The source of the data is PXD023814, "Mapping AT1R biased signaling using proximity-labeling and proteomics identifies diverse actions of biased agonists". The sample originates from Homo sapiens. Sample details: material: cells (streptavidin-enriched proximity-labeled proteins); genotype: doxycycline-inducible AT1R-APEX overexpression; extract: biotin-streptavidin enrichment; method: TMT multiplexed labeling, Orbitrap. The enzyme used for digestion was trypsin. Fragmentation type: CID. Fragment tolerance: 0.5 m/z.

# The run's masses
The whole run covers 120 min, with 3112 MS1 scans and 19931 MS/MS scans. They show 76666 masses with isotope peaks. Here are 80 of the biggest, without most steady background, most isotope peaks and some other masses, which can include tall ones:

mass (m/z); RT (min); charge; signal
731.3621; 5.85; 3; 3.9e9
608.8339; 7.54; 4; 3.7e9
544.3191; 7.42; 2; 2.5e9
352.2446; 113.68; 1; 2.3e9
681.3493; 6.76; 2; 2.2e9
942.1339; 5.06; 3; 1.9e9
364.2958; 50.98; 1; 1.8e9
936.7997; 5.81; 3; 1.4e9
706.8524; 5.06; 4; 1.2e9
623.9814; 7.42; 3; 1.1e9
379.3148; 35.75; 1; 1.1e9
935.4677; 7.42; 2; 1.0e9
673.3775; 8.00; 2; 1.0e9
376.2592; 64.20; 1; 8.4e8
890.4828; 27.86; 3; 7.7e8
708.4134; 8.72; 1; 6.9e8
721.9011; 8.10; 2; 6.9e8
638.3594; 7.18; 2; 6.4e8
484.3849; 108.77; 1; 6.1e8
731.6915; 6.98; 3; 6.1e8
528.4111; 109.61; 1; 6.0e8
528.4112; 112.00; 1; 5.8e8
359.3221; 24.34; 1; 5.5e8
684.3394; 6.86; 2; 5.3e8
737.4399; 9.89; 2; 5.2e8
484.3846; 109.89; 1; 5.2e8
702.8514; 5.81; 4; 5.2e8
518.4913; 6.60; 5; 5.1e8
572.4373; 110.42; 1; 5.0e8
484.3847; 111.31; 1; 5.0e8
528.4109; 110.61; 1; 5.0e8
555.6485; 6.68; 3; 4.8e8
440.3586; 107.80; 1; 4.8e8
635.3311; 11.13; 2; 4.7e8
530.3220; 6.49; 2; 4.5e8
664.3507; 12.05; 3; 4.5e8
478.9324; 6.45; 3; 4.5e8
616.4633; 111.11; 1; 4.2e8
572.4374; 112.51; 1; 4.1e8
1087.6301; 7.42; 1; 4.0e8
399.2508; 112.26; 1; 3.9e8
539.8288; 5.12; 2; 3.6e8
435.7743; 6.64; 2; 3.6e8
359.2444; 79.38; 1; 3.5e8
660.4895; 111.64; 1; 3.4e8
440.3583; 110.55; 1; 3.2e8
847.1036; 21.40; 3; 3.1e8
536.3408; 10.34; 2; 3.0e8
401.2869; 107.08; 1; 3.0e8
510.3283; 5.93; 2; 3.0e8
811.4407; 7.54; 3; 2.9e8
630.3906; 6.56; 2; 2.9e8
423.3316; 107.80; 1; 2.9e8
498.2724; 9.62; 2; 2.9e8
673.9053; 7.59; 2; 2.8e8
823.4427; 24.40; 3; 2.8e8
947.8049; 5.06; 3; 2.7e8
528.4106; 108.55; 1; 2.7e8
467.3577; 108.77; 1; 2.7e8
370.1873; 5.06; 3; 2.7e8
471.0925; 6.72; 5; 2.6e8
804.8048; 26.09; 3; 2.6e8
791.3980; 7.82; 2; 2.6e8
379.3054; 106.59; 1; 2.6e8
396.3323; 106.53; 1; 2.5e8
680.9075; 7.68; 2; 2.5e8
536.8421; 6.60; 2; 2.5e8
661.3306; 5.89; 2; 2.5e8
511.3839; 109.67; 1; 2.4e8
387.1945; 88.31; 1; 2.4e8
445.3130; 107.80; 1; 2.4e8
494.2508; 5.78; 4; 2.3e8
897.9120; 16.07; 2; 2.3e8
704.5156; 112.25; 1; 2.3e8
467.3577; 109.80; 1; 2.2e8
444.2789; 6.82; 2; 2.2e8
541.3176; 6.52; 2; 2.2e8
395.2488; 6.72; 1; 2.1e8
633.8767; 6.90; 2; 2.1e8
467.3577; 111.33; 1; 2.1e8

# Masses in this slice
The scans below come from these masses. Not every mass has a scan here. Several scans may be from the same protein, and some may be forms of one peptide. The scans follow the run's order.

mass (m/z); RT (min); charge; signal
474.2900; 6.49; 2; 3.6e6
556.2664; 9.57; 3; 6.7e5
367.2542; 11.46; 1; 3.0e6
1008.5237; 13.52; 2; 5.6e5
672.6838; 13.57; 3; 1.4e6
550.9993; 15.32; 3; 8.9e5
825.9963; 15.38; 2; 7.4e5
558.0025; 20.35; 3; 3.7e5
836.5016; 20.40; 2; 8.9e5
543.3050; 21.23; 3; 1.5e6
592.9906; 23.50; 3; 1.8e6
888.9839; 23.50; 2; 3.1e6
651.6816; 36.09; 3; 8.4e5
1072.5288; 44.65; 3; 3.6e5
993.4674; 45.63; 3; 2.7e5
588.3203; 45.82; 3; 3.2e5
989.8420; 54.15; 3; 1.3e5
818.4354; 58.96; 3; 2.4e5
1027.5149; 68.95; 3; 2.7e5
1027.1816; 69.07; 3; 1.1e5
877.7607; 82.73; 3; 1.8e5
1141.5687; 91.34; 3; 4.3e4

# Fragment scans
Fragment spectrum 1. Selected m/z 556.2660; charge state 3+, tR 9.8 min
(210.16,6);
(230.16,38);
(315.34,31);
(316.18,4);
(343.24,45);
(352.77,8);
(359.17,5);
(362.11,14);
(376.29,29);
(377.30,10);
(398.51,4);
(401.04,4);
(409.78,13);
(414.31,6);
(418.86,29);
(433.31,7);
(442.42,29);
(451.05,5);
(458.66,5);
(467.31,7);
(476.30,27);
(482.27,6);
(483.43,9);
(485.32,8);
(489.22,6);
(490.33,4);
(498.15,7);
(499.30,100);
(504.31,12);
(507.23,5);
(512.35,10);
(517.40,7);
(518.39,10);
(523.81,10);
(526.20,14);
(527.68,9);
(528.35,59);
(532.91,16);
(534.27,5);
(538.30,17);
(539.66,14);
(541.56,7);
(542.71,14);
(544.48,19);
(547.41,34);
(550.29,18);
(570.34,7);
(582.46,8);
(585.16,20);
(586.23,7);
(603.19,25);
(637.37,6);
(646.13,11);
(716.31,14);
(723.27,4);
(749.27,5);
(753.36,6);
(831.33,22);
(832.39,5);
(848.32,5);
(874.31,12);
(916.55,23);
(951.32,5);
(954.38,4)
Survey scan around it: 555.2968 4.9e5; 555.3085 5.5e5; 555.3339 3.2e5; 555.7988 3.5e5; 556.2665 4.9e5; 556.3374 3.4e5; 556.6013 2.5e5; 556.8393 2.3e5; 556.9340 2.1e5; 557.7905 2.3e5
Peak assignments: 498.15 [y3 +YC[Carbamidomethyl]R], 418.86 [y7²⁺], 951.32 [y8 +N[Deamidated]], 476.30 [y8²⁺], 646.13 [y11²⁺ +PEL], 603.19 [b3 +[TMT6plex]-FPE], 716.31 [b4 +L], 831.33 [b5 +N[Deamidated]], 409.78 [y7-H2O²⁺], 523.81 [y9-H2O²⁺], 532.91 [y9²⁺ or b8-H2O²⁺], 585.16 [y4 or b9²⁺], 550.29 [precursor-H2O³⁺], 832.39 [b5 13C]
Proposed peptide: [TMT6plex]-FPELN[Deamidated]GGHSYC[Carbamidomethyl]R (prob. 80%); alternatively another sequence or form (prob. 20%)
Source protein: Inactive tyrosine-protein kinase transmembrane receptor ROR1 (ROR1, Q01973), if the peptide is right

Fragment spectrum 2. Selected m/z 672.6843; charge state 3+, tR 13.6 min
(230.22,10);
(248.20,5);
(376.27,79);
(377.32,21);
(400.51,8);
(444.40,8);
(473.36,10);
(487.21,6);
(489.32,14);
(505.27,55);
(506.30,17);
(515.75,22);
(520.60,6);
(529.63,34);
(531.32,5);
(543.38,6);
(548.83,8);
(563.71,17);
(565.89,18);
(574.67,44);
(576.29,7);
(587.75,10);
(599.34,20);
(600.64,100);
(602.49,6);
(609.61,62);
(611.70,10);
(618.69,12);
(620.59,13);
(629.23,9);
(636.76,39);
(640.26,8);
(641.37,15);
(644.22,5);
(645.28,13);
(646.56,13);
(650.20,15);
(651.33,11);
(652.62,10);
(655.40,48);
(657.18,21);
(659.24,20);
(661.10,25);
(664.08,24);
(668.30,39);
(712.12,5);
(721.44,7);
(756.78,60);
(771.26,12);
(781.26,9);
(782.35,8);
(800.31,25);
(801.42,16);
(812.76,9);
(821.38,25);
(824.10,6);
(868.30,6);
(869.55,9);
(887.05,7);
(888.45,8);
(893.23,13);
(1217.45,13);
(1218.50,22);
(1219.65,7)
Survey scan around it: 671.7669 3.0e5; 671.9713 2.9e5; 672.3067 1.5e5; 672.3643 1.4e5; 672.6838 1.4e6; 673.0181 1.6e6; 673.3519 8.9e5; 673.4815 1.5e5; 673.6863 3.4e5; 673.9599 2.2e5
Peak assignments: 376.27 [y1 +K[TMT6plex]], 505.27 [y2 +E], 668.30 [y3 +Y], 644.22 [b4], 444.40 [b7²⁺ +GVS], 574.67 [b9²⁺ +C[Carbamidomethyl]T], 756.78 [b12²⁺ +SIY], 821.38 [b13²⁺ +E], 377.32 [y1 13C], 506.30 [y2 13C]
Proposed peptide: [TMT6plex]-GLDEGVSC[Carbamidomethyl]TSIYEK[TMT6plex] (prob. 99%)
Source protein: Polyamine-transporting ATPase 13A3 (ATP13A3, Q9H7F0)

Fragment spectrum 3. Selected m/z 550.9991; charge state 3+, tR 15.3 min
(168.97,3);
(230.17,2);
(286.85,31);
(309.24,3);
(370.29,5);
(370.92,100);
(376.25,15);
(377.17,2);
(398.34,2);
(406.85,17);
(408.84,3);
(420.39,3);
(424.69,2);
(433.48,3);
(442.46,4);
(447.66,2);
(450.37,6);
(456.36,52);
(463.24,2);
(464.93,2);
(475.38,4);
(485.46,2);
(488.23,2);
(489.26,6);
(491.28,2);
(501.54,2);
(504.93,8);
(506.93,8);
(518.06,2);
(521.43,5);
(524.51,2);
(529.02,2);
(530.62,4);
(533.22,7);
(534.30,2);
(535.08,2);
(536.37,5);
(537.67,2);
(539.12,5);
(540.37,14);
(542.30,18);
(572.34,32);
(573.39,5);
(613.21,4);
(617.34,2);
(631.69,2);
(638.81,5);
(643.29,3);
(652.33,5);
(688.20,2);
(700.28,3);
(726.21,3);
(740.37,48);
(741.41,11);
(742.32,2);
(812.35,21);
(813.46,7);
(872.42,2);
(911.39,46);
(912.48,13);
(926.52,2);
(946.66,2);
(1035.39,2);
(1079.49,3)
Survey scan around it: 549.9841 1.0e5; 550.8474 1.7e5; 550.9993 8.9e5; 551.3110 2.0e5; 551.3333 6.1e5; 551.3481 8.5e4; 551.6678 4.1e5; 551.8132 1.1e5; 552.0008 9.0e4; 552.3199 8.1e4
Peak assignments: 376.25 [y1 +K[TMT6plex]], 475.38 [y2 +V], 572.34 [y3 +P], 286.85 [y3²⁺], 643.29 [y4 +A], 740.37 [y5 +P], 370.92 [y5²⁺], 420.39 [y6²⁺ +V], 542.30 [y8²⁺ +NE], 812.35 [b5], 406.85 [b5²⁺], 911.39 [b6 +V], 456.36 [b6²⁺], 504.93 [b7²⁺ +P], 1079.49 [b8 +A], 540.37 [b8²⁺], 377.17 [y1 13C], 573.39 [y3 13C], 741.41 [y5 13C], 813.46 [b5 13C], 912.48 [b6 13C]
Proposed peptide: [TMT6plex]-IPENEVPAPVK[TMT6plex] (prob. 99%)
Source protein: Isoform 3 of Intersectin-1 (ITSN1, Q15811-3) (or a close relative)

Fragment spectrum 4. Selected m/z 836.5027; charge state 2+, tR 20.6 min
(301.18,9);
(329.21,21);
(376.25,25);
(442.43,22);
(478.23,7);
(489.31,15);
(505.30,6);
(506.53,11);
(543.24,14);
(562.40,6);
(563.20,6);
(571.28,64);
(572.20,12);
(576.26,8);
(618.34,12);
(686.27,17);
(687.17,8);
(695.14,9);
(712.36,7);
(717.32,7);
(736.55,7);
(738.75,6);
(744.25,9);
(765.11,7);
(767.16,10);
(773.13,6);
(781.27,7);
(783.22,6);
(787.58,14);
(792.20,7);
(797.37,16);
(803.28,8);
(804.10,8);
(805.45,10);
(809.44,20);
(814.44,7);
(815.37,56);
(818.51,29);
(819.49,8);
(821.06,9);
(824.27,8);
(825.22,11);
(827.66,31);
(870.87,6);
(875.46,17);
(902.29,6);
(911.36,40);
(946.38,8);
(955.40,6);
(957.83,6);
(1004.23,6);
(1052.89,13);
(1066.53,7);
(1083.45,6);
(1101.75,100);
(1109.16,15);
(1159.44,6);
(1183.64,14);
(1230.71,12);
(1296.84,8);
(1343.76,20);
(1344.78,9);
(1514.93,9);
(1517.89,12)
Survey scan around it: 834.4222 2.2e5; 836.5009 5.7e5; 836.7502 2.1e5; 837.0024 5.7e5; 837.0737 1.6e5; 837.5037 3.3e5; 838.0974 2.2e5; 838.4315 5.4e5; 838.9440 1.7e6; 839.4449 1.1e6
Peak assignments: 376.25 [y1 +K[TMT6plex]], 489.31 [y2 +I], 618.34 [y3 +E], 717.32 [y4 +V], 818.51 [y5 +T], 875.46 [y6 +G], 1101.75 [y8 +PE], 1230.71 [y9 +E], 1343.76 [y10 +L], 329.21 [b1 +[TMT6plex]-V], 442.43 [b2 +L], 571.28 [b3 +E], 797.37 [b5 +PE], 955.40 [b7 +GT], 1183.64 [b9 +VE], 1296.84 [b10 +I], 1083.45 [y8-H2O], 301.18 [a1], 543.24 [a3], 827.66 [precursor-H2O²⁺], 572.20 [b3 13C], 819.49 [y5 13C], 1344.78 [y10 13C]
Proposed peptide: [TMT6plex]-VLEPEGTVEIK[TMT6plex] (prob. 99%)
Source protein: Acetyl-CoA carboxylase 1 (ACACA, Q13085) (or a close relative)

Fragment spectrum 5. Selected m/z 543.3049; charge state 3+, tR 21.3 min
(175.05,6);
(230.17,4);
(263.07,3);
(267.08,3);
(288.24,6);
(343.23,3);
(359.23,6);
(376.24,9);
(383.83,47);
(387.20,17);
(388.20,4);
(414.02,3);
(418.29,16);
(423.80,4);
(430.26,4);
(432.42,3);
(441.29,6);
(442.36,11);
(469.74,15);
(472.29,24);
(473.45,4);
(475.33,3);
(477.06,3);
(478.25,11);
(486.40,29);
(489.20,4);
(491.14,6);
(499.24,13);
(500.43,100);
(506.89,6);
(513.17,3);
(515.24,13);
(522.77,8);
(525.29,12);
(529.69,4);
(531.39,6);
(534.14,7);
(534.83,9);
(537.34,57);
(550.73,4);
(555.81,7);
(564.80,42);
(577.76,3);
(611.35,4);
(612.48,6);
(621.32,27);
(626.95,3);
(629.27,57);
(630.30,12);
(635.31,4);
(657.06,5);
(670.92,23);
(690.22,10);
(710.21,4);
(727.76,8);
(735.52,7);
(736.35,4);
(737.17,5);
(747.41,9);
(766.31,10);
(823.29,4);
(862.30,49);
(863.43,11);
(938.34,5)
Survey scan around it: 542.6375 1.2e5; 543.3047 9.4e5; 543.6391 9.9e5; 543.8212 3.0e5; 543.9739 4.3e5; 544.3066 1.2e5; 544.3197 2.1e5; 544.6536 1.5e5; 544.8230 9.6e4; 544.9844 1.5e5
Peak assignments: 175.05 [y1 +R], 288.24 [y2 +I], 387.20 [y3 +V], 629.27 [y5 +EL], 766.31 [y6 +H], 383.83 [y6²⁺], 441.29 [y7²⁺ +D], 938.34 [y8 +G], 469.74 [y8²⁺], 635.31 [y11²⁺ +LAF], 359.23 [b1 +[TMT6plex]-E], 472.29 [b2 +L], 690.22 [b4 +AF], 747.41 [b5 +G], 862.30 [b6 +D], 564.80 [b8²⁺ +HE], 621.32 [b9²⁺ +L], 670.92 [b10²⁺ +V], 611.35 [y5-H2O], 525.29 [b3-H2O], 515.24 [a3], 500.43 [b7²⁺ or y4], 537.34 [precursor-H2O³⁺], 388.20 [y3 13C], 473.45 [b2 13C], 630.30 [y5 13C], 863.43 [b6 13C]
Proposed peptide: [TMT6plex]-ELAFGDHELVIR (prob. 99%)
Source protein: Sodium/hydrogen exchanger 6 (SLC9A6, Q92581)

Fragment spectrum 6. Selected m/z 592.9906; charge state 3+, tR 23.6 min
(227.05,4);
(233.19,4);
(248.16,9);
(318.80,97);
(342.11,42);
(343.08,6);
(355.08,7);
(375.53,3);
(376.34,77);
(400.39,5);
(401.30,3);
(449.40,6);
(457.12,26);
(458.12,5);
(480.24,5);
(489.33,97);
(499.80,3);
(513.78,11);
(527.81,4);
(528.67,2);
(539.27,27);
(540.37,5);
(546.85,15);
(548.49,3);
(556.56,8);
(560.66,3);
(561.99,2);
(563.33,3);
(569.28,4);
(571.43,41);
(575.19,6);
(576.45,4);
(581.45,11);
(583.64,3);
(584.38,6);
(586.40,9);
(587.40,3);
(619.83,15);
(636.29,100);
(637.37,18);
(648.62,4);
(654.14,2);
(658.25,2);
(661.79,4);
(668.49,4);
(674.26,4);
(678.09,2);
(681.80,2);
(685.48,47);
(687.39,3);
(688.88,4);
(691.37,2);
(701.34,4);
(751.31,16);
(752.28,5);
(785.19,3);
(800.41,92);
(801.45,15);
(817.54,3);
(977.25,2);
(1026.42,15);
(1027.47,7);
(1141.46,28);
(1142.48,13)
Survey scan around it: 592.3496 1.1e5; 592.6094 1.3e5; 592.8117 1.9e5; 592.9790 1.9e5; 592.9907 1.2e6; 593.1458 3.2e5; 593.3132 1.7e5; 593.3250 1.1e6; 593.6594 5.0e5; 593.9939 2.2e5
Peak assignments: 539.27 [y2 +YK[TMT6plex]], 636.29 [y3 +P], 318.80 [y3²⁺], 751.31 [y4 +D], 489.33 [y6²⁺ +PE], 546.85 [y7²⁺ +D], 586.40 [b3 +[TMT6plex]-VAW], 685.48 [b4 +V], 800.41 [b5 +D], 1026.42 [b7 +PE], 513.78 [b7²⁺], 1141.46 [b8 +D], 571.43 [b8²⁺], 619.83 [b9²⁺ +P], 701.34 [b10²⁺ +Y], 376.34 [y1 or y4²⁺], 540.37 [y2 13C], 587.40 [b3 13C], 637.37 [y3 13C], 752.28 [y4 13C], 801.45 [b5 13C], 1027.47 [b7 13C], 1142.48 [b8 13C]
Proposed peptide: [TMT6plex]-VAWVDPEDPYK[TMT6plex] (prob. 99%)
Source protein: Acetyl-CoA carboxylase 1 (ACACA, Q13085)

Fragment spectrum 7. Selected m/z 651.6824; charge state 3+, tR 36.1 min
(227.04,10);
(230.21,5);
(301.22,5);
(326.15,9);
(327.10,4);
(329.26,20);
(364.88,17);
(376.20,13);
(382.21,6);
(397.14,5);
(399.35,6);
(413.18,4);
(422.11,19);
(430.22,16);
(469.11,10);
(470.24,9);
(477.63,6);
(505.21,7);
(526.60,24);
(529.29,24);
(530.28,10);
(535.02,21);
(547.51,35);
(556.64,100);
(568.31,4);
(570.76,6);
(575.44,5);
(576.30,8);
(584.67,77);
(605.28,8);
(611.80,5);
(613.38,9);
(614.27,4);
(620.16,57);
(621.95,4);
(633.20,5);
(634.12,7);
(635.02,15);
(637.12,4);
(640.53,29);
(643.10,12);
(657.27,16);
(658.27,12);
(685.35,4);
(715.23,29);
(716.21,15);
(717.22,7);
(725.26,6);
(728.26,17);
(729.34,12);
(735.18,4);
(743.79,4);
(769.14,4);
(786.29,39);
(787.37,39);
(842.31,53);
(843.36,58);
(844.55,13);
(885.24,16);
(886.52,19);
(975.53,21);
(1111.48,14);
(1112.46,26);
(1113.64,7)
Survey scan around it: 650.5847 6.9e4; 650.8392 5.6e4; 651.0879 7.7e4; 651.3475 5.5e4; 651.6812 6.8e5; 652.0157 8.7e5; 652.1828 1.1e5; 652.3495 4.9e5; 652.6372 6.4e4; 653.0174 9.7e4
Peak assignments: 382.21 [y3 +IIH], 469.11 [y4 +S], 715.23 [y6 +MD], 786.29 [y7 +A], 885.24 [y8 +V], 1111.48 [y10 +PE], 556.64 [y10²⁺], 613.38 [y11²⁺ +N], 430.22 [b2 +[TMT6plex]-SL], 529.29 [b3 +V], 657.27 [b4 +Q], 329.26 [b4²⁺], 728.26 [b5 +A], 842.31 [b6 +N], 535.02 [b8²⁺ +PE], 584.67 [b9²⁺ +V], 620.16 [b10²⁺ +A], 685.35 [b11²⁺ +M], 843.36 [b14²⁺ +DSI], 530.28 [b3 13C], 716.21 [y6 13C]
Proposed peptide: [TMT6plex]-SLVQANPEVAMDSIIH (prob. 99%)
Source protein: Acetyl-CoA carboxylase 1 (ACACA, Q13085)

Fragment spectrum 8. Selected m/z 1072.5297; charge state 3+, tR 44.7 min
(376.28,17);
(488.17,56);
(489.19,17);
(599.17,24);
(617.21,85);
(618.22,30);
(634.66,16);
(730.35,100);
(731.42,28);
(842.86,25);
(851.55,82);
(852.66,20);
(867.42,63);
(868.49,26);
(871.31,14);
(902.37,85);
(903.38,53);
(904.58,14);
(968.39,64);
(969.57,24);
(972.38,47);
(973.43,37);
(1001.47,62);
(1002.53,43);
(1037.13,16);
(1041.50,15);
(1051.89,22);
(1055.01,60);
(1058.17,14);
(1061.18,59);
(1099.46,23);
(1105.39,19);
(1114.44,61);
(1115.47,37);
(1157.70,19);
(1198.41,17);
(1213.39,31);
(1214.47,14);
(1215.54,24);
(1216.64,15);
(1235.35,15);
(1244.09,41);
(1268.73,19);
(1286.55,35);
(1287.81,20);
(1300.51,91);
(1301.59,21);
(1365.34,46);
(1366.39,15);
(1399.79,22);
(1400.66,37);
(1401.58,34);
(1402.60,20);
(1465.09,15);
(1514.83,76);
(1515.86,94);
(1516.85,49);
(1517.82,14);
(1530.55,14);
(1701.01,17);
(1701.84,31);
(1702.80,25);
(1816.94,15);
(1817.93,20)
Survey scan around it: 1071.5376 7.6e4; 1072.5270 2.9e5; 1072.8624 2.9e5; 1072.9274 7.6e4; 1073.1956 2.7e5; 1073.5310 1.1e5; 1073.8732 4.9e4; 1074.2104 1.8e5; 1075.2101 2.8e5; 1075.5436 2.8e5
Peak assignments: 488.17 [y4], 867.42 [y7 +HLE], 968.39 [y8 +T], 1099.46 [y9 +M], 1213.39 [y10 +N], 1300.51 [y11 +S], 1401.58 [y12 +T], 851.55 [y15²⁺ +GEN], 1051.89 [y19²⁺], 1157.70 [y21²⁺ +VI], 902.37 [b6], 1001.47 [b7 +V], 1114.44 [b8 +I], 1215.54 [b9 +T], 1286.55 [b10 +A], 1399.79 [b11 +I], 1514.83 [b12 +D], 1400.66 [b24²⁺], 599.17 [y5-H2O or b3-H2O], 617.21 [y5 or b3], 730.35 [y6 or b4], 489.19 [y4 13C], 868.49 [y7 13C], 903.38 [b6 13C], 969.57 [y8 13C], 1002.53 [b7 13C], 1115.47 [b8 13C], 1214.47 [y10 13C], 1216.64 [b9 13C], 1301.59 [y11 13C], 1402.60 [y12 13C]
Proposed peptide: [TMT6plex]-NLC[Carbamidomethyl]IGDVITAIDGENTSNMTHLEAQNR (prob. 99%)
Source protein: PDZ and LIM domain protein 1 (PDLIM1, O00151)

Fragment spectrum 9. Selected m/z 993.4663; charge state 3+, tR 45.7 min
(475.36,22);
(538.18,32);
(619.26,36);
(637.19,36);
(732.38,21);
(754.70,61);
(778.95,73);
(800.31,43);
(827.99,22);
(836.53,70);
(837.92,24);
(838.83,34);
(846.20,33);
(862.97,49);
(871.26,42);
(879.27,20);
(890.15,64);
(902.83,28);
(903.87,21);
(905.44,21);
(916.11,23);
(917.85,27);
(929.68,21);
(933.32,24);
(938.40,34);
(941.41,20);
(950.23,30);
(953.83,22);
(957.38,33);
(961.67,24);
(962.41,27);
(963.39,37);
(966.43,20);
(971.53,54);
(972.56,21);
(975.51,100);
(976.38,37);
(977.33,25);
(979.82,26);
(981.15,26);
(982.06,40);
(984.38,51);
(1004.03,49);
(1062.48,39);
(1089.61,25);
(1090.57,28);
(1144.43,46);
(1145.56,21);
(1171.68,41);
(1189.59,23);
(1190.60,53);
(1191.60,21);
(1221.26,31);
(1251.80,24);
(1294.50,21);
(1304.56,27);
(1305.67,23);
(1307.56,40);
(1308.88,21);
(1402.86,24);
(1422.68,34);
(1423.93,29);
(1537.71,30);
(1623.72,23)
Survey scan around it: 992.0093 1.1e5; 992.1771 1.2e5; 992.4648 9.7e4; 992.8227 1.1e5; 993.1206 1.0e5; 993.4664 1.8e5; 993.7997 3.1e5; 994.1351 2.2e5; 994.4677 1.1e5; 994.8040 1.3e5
Peak assignments: 538.18 [y4], 637.19 [y5 +V], 800.31 [y6 +Y], 871.26 [y7 +A], 984.38 [y8 +L], 1144.43 [y9 +C[Carbamidomethyl]], 1307.56 [y10 +Y], 1422.68 [y11 +D], 1537.71 [y12 +D], 837.92 [y13²⁺ +H], 619.26 [b3 +[TMT6plex]-FLE], 732.38 [b4 +L], 933.32 [b6 +NS], 1062.48 [b7 +E], 1190.60 [b8 +Q], 1304.56 [b9 +N], 778.95 [b11²⁺ +HD], 836.53 [b12²⁺ +D], 917.85 [b13²⁺ +Y], 1171.68 [b17²⁺], 1221.26 [b18²⁺ +V], 1294.50 [b19²⁺ +F], 1402.86 [b21²⁺ +TD], 966.43 [y8-H2O], 905.44 [a6], 1145.56 [y9 13C], 1191.60 [b8 13C], 1305.67 [b9 13C]
Proposed peptide: [TMT6plex]-FLELNSEQNHDDYC[Carbamidomethyl]LAYVFTDR (prob. 99%)
Source protein: Disintegrin and metalloproteinase domain-containing protein 10 (ADAM10, O14672)

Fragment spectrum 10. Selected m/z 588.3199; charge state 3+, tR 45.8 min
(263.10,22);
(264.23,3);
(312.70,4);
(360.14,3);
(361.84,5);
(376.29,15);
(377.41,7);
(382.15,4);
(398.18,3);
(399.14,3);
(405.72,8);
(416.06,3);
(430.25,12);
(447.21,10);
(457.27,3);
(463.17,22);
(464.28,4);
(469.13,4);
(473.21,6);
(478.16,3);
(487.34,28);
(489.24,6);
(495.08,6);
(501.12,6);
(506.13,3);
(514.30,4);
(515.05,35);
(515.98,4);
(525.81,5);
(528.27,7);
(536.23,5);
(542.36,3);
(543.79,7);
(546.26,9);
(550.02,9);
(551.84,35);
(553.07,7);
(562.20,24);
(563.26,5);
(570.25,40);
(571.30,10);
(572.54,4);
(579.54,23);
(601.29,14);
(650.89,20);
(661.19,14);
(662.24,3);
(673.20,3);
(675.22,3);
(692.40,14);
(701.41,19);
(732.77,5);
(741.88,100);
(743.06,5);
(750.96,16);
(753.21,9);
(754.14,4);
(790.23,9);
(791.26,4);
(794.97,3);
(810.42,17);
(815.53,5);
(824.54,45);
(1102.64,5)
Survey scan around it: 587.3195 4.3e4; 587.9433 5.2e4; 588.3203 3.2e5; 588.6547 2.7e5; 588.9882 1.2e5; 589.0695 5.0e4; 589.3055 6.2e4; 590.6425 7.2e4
Peak assignments: 263.10 [y2 +FP], 463.17 [y4 +TV], 562.20 [y5 +V], 661.19 [y6 +V], 790.23 [y7 +E], 430.25 [b2 +[TMT6plex]-VT], 753.21 [b5 +PPE], 810.42 [b6 +G], 405.72 [b6²⁺], 487.34 [b7²⁺ +Y], 1102.64 [b8 +E], 551.84 [b8²⁺], 601.29 [b9²⁺ +V], 650.89 [b10²⁺ +V], 701.41 [b11²⁺ +T], 750.96 [b12²⁺ +V], 824.54 [b13²⁺ +F], 692.40 [b11-H2O²⁺], 741.88 [b12-H2O²⁺], 464.28 [y4 13C], 563.26 [y5 13C], 662.24 [y6 13C], 754.14 [b5 13C], 791.26 [y7 13C]
Proposed peptide: [TMT6plex]-VTPPEGYEVVTVFP (prob. 90%)
Source protein: PDZ and LIM domain protein 1 (PDLIM1, O00151)

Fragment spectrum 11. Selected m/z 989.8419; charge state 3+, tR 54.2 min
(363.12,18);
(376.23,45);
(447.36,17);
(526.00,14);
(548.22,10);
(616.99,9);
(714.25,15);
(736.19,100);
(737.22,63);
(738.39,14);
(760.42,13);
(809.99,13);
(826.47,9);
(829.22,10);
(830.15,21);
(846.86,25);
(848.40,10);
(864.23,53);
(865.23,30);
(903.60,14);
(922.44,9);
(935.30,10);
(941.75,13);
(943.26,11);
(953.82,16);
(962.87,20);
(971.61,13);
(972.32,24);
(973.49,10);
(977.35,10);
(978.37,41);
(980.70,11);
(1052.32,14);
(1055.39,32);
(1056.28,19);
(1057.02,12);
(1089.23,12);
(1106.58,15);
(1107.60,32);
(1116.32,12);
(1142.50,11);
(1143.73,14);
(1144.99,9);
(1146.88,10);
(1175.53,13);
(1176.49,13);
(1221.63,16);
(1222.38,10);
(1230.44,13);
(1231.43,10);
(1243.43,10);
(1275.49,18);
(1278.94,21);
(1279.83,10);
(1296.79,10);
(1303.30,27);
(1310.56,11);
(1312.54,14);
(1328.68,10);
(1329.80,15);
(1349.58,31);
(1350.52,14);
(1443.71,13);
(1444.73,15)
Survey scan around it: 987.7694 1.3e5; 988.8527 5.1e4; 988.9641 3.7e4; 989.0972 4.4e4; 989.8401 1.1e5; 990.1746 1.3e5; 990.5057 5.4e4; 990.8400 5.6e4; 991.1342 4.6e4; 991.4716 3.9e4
Peak assignments: 363.12 [y3 +MGR], 526.00 [y4 +Y], 736.19 [y6 +PL], 864.23 [y7 +Q], 977.35 [y8 +I], 1106.58 [y9 +E], 714.25 [b5], 829.22 [b6 +D], 1055.39 [b8 +LL], 1142.50 [b9 +S], 1328.68 [b11 +SV], 1443.71 [b12 +D], 830.15 [b15²⁺ +GGT], 1310.56 [b11-H2O], 1221.63 [y10 or b22²⁺], 865.23 [y7 13C], 1056.28 [b8 13C], 1444.73 [b12 13C]
Proposed peptide: [TMT6plex]-NVTGLDLLSSVDGGTSDEIQPLYMGR with an M+1 precursor (prob. 95%)
Source protein: Zinc finger FYVE domain-containing protein 16 (ZFYVE16, Q7Z3T8)

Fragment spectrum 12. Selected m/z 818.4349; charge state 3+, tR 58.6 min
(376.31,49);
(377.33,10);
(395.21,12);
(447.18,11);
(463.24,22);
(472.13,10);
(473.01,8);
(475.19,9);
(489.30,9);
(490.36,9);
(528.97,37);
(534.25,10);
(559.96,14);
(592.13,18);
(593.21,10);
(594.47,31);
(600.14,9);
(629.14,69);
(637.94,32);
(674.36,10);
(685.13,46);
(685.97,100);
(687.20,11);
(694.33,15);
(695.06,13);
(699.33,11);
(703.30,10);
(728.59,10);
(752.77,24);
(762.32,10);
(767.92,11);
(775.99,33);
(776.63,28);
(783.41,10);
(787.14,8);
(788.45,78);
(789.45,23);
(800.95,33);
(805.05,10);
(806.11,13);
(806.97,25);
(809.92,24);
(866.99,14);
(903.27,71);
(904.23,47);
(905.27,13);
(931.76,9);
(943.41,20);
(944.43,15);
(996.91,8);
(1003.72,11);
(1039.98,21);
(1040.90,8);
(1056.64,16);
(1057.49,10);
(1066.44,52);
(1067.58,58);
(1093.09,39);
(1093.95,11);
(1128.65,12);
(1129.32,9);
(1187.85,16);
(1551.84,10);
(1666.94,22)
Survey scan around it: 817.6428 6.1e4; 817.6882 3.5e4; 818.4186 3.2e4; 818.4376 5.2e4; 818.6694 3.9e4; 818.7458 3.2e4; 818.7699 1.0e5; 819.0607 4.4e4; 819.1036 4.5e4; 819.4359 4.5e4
Peak assignments: 376.31 [y1 +K[TMT6plex]], 463.24 [y2 +S], 592.13 [y3 +E], 788.45 [y5 +PV], 903.27 [y6 +D], 1066.44 [y7 +Y], 699.33 [y10²⁺ +MSL], 943.41 [b7], 594.47 [b9²⁺ +LM], 637.94 [b10²⁺ +S], 694.33 [b11²⁺ +L], 775.99 [b12²⁺ +Y], 931.76 [b15²⁺ +DPV], 1039.98 [b17²⁺ +ES], 674.36 [y4-NH3], 685.13 [b11-H2O²⁺], 528.97 [b8²⁺ or b3], 377.33 [y1 13C], 789.45 [y5 13C], 904.23 [y6 13C], 944.43 [b7 13C]
Proposed peptide: [TMT6plex]-IGEDAEVLMSLYDPVESK[TMT6plex] (prob. 99%)
Source protein: Dedicator of cytokinesis protein 1 (DOCK1, Q14185)

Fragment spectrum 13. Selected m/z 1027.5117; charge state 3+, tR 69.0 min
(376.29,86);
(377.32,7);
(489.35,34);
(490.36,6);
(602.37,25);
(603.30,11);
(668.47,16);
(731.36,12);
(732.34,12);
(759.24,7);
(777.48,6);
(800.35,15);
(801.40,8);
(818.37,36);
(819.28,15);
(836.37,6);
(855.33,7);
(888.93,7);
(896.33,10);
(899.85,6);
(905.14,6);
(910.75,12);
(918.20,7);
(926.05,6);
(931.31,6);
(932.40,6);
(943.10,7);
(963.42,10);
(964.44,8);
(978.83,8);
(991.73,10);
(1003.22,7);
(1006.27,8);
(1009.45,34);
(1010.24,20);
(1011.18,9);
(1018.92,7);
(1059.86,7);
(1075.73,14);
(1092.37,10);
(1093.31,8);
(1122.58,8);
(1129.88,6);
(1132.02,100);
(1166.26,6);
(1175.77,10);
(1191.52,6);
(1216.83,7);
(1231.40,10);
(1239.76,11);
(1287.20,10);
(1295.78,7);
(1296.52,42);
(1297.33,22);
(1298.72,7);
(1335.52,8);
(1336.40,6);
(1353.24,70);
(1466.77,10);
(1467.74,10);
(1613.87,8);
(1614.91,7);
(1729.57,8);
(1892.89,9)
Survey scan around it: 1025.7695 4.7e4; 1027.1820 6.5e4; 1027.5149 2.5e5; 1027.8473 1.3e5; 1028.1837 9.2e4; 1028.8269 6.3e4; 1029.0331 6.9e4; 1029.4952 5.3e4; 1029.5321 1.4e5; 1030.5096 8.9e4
Peak assignments: 376.29 [y1 +K[TMT6plex]], 489.35 [y2 +L], 602.37 [y3 +L], 731.36 [y4 +E], 818.37 [y5 +S], 1466.77 [y10], 1613.87 [y11 +F], 800.35 [b5], 963.42 [b6 +Y], 1092.37 [b7 +E], 1467.74 [b10 +N[Deamidated]EM], 1729.57 [b12 +FD], 1892.89 [b13 +Y], 1075.73 [b15²⁺ +EQ], 1132.02 [b16²⁺ +L], 1175.77 [b17²⁺ +S], 1239.76 [b18²⁺ +E], 1296.52 [b19²⁺ +L], 1353.24 [b20²⁺ +L], 1231.40 [b18-H2O²⁺ or b18-NH3²⁺], 377.32 [y1 13C], 490.36 [y2 13C], 603.30 [y3 13C], 819.28 [y5 13C], 1093.31 [b7 13C], 1614.91 [y11 13C]
Proposed peptide: [TMT6plex]-ELAEQYEN[Deamidated]EMFDYEQLSELLK[TMT6plex] (prob. 65%); alternatively [TMT6plex]-ELAEQ[Deamidated]YENEMFDYEQLSELLK[TMT6plex] (prob. 30%)
Source protein: Dedicator of cytokinesis protein 1 (DOCK1, Q14185)

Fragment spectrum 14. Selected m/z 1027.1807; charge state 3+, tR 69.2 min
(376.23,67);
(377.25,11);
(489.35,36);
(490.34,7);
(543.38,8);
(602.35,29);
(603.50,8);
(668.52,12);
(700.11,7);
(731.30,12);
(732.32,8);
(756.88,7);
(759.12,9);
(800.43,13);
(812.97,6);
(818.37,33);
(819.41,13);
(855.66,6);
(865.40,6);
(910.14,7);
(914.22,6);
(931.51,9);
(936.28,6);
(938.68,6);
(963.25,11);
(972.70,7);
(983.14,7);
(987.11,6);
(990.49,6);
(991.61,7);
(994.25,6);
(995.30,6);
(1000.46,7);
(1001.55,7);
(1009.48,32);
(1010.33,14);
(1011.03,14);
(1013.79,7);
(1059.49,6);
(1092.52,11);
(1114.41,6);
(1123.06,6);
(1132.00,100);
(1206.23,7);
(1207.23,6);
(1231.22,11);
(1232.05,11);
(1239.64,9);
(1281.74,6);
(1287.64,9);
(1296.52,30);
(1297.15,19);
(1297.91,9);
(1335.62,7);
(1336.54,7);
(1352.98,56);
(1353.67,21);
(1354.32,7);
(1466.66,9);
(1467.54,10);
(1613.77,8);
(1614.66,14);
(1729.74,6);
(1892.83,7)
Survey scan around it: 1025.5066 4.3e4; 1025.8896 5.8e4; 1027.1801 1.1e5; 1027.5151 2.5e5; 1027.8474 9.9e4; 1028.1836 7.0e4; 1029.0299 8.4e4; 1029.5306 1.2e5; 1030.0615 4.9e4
Peak assignments: 376.23 [y1 +K[TMT6plex]], 489.35 [y2 +L], 602.35 [y3 +L], 731.30 [y4 +E], 818.37 [y5 +S], 931.51 [y6 +L], 543.38 [b3 +[TMT6plex]-ELA], 963.25 [b6 +EQY], 1092.52 [b7 +E], 1335.62 [b9 +NE], 668.52 [b9²⁺], 1011.03 [b14²⁺], 1132.00 [b16²⁺ +QL], 1239.64 [b18²⁺ +SE], 1296.52 [b19²⁺ +L], 1352.98 [b20²⁺ +L], 800.43 [b5 or y5-H2O], 1466.66 [y10 or b10], 1613.77 [y11 or b11], 377.25 [y1 13C], 490.34 [y2 13C], 603.50 [y3 13C], 732.32 [y4 13C], 819.41 [y5 13C], 1336.54 [b9 13C]
Proposed peptide: [TMT6plex]-ELAEQYENEMFDYEQLSELLK[TMT6plex] (prob. 99%)
Source protein: Dedicator of cytokinesis protein 1 (DOCK1, Q14185)

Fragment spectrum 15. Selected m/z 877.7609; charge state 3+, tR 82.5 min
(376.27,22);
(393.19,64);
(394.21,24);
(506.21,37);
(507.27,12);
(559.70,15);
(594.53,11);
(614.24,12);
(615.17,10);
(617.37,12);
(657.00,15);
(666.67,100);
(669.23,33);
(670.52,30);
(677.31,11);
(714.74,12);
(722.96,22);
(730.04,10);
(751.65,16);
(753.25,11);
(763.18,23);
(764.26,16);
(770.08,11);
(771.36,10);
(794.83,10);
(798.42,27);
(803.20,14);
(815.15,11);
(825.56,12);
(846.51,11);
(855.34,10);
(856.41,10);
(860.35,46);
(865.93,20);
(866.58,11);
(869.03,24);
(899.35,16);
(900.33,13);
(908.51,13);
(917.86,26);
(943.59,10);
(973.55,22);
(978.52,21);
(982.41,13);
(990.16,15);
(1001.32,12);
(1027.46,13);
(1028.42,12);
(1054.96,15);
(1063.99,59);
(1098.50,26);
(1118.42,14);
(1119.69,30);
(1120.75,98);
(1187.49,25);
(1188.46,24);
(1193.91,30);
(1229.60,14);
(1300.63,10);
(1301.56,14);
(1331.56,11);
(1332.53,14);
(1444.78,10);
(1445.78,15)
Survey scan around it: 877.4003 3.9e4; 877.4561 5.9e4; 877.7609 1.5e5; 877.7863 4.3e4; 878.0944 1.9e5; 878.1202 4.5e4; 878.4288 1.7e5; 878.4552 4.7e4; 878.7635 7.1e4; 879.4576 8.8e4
Peak assignments: 393.19 [y3 +FAR], 506.21 [y4 +I], 669.23 [y5 +Y], 798.42 [y6 +E], 899.35 [y7 +T], 1027.46 [y8 +Q], 1187.49 [y9 +C[Carbamidomethyl]], 594.53 [y9²⁺], 1300.63 [y10 +L], 763.18 [b4], 1118.42 [b7 +ILE], 1331.56 [b9 +NV], 666.67 [b9²⁺], 1444.78 [b10 +L], 722.96 [b10²⁺], 917.86 [b13²⁺ +C[Carbamidomethyl]QT], 982.41 [b14²⁺ +E], 908.51 [b13-H2O²⁺], 394.21 [y3 13C], 507.27 [y4 13C]
Proposed peptide: [TMT6plex]-DEC[Carbamidomethyl]EILENVLC[Carbamidomethyl]QTEYIFAR (prob. 99%)
Source protein: Inactive tyrosine-protein kinase transmembrane receptor ROR1 (ROR1, Q01973)

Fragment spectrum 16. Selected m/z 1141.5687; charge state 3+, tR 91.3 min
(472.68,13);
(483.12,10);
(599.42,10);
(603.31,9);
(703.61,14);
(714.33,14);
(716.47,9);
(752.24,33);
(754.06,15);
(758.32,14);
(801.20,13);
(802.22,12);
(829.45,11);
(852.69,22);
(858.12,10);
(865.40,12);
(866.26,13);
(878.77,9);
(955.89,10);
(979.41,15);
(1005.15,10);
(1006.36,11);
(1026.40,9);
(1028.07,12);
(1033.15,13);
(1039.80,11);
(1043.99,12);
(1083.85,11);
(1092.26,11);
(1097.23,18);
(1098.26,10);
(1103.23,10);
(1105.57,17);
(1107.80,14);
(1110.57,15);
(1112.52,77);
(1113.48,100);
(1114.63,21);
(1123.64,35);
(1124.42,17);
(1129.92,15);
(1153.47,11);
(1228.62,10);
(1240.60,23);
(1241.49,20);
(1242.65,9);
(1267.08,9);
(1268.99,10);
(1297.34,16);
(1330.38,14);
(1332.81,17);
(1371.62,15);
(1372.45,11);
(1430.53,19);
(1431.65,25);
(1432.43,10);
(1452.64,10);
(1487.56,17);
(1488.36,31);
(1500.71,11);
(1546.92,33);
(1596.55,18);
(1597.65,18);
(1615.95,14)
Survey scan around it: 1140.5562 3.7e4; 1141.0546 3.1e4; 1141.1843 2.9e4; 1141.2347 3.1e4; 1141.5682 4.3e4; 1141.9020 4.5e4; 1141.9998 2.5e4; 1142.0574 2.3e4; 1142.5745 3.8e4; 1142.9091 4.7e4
Peak assignments: 758.32 [y7], 829.45 [y8 +A], 1112.52 [y10 +PW], 1240.60 [y11 +Q], 1371.62 [y12 +M], 714.33 [b4], 1430.53 [b10], 1487.56 [b11 +G], 1026.40 [b16²⁺], 1297.34 [b20²⁺], 1332.81 [b21²⁺ +A], 1241.49 [y11 13C], 1372.45 [y12 13C]
Proposed peptide: [TMT6plex]-GQWLSGFFDYGSFSEIMQPWAQTVVVGR with an M+1 precursor (prob. 70%); alternatively [TMT6plex]-GQ[Deamidated]WLSGFFDYGSFSEIMQPWAQTVVVGR (prob. 10%); alternatively another sequence or form (prob. 20%)
Source protein: Acetyl-CoA carboxylase 1 (ACACA, Q13085), if the peptide is right

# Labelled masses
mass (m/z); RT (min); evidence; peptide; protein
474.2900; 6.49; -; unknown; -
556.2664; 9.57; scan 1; [TMT6plex]-FPELN[Deamidated]GGHSYC[Carbamidomethyl]R (uncertain); ROR1, if the peptide is right
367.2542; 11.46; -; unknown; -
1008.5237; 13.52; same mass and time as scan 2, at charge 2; [TMT6plex]-GLDEGVSC[Carbamidomethyl]TSIYEK[TMT6plex]; ATP13A3
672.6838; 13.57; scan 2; [TMT6plex]-GLDEGVSC[Carbamidomethyl]TSIYEK[TMT6plex]; ATP13A3
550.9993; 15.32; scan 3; [TMT6plex]-IPENEVPAPVK[TMT6plex]; ITSN1 (or a close relative)
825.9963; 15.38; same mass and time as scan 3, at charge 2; [TMT6plex]-IPENEVPAPVK[TMT6plex]; ITSN1 (or a close relative)
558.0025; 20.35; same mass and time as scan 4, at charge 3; [TMT6plex]-VLEPEGTVEIK[TMT6plex]; ACACA (or a close relative)
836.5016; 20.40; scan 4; [TMT6plex]-VLEPEGTVEIK[TMT6plex]; ACACA (or a close relative)
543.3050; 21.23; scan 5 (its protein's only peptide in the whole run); [TMT6plex]-ELAFGDHELVIR; SLC9A6 (rests on one peptide)
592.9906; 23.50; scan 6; [TMT6plex]-VAWVDPEDPYK[TMT6plex]; ACACA
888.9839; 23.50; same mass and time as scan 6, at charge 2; [TMT6plex]-VAWVDPEDPYK[TMT6plex]; ACACA
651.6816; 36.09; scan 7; [TMT6plex]-SLVQANPEVAMDSIIH; ACACA
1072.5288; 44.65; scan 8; [TMT6plex]-NLC[Carbamidomethyl]IGDVITAIDGENTSNMTHLEAQNR; PDLIM1
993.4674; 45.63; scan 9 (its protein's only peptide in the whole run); [TMT6plex]-FLELNSEQNHDDYC[Carbamidomethyl]LAYVFTDR; ADAM10 (rests on one peptide)
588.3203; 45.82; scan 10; [TMT6plex]-VTPPEGYEVVTVFP; PDLIM1
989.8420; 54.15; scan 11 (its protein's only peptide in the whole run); [TMT6plex]-NVTGLDLLSSVDGGTSDEIQPLYMGR with an M+1 precursor; ZFYVE16 (rests on one peptide)
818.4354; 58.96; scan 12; [TMT6plex]-IGEDAEVLMSLYDPVESK[TMT6plex]; DOCK1
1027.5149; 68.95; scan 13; [TMT6plex]-ELAEQYEN[Deamidated]EMFDYEQLSELLK[TMT6plex] (site uncertain); DOCK1
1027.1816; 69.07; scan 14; [TMT6plex]-ELAEQYENEMFDYEQLSELLK[TMT6plex]; DOCK1
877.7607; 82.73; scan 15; [TMT6plex]-DEC[Carbamidomethyl]EILENVLC[Carbamidomethyl]QTEYIFAR; ROR1
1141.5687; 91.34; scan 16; [TMT6plex]-GQWLSGFFDYGSFSEIMQPWAQTVVVGR with an M+1 precursor (uncertain); ACACA, if the peptide is right

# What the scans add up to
- Scans 4, 6 and 7: 3 peptides of Acetyl-CoA carboxylase 1 (ACACA, Q13085). These scans cover residues 1736-1746, 2117-2127 and 2306-2321 of its 2346 residues. 1 of the peptides could also come from a close relative. Scan 16 may belong here too.
- Scans 8 and 10: 2 peptides of PDZ and LIM domain protein 1 (PDLIM1, O00151). These scans cover residues 43-69 and 315-328 of its 329 residues.
- Scans 12, 13 and 14: 2 peptides of Dedicator of cytokinesis protein 1 (DOCK1, Q14185). These scans cover residues 236-253 and 1299-1319 of its 1865 residues.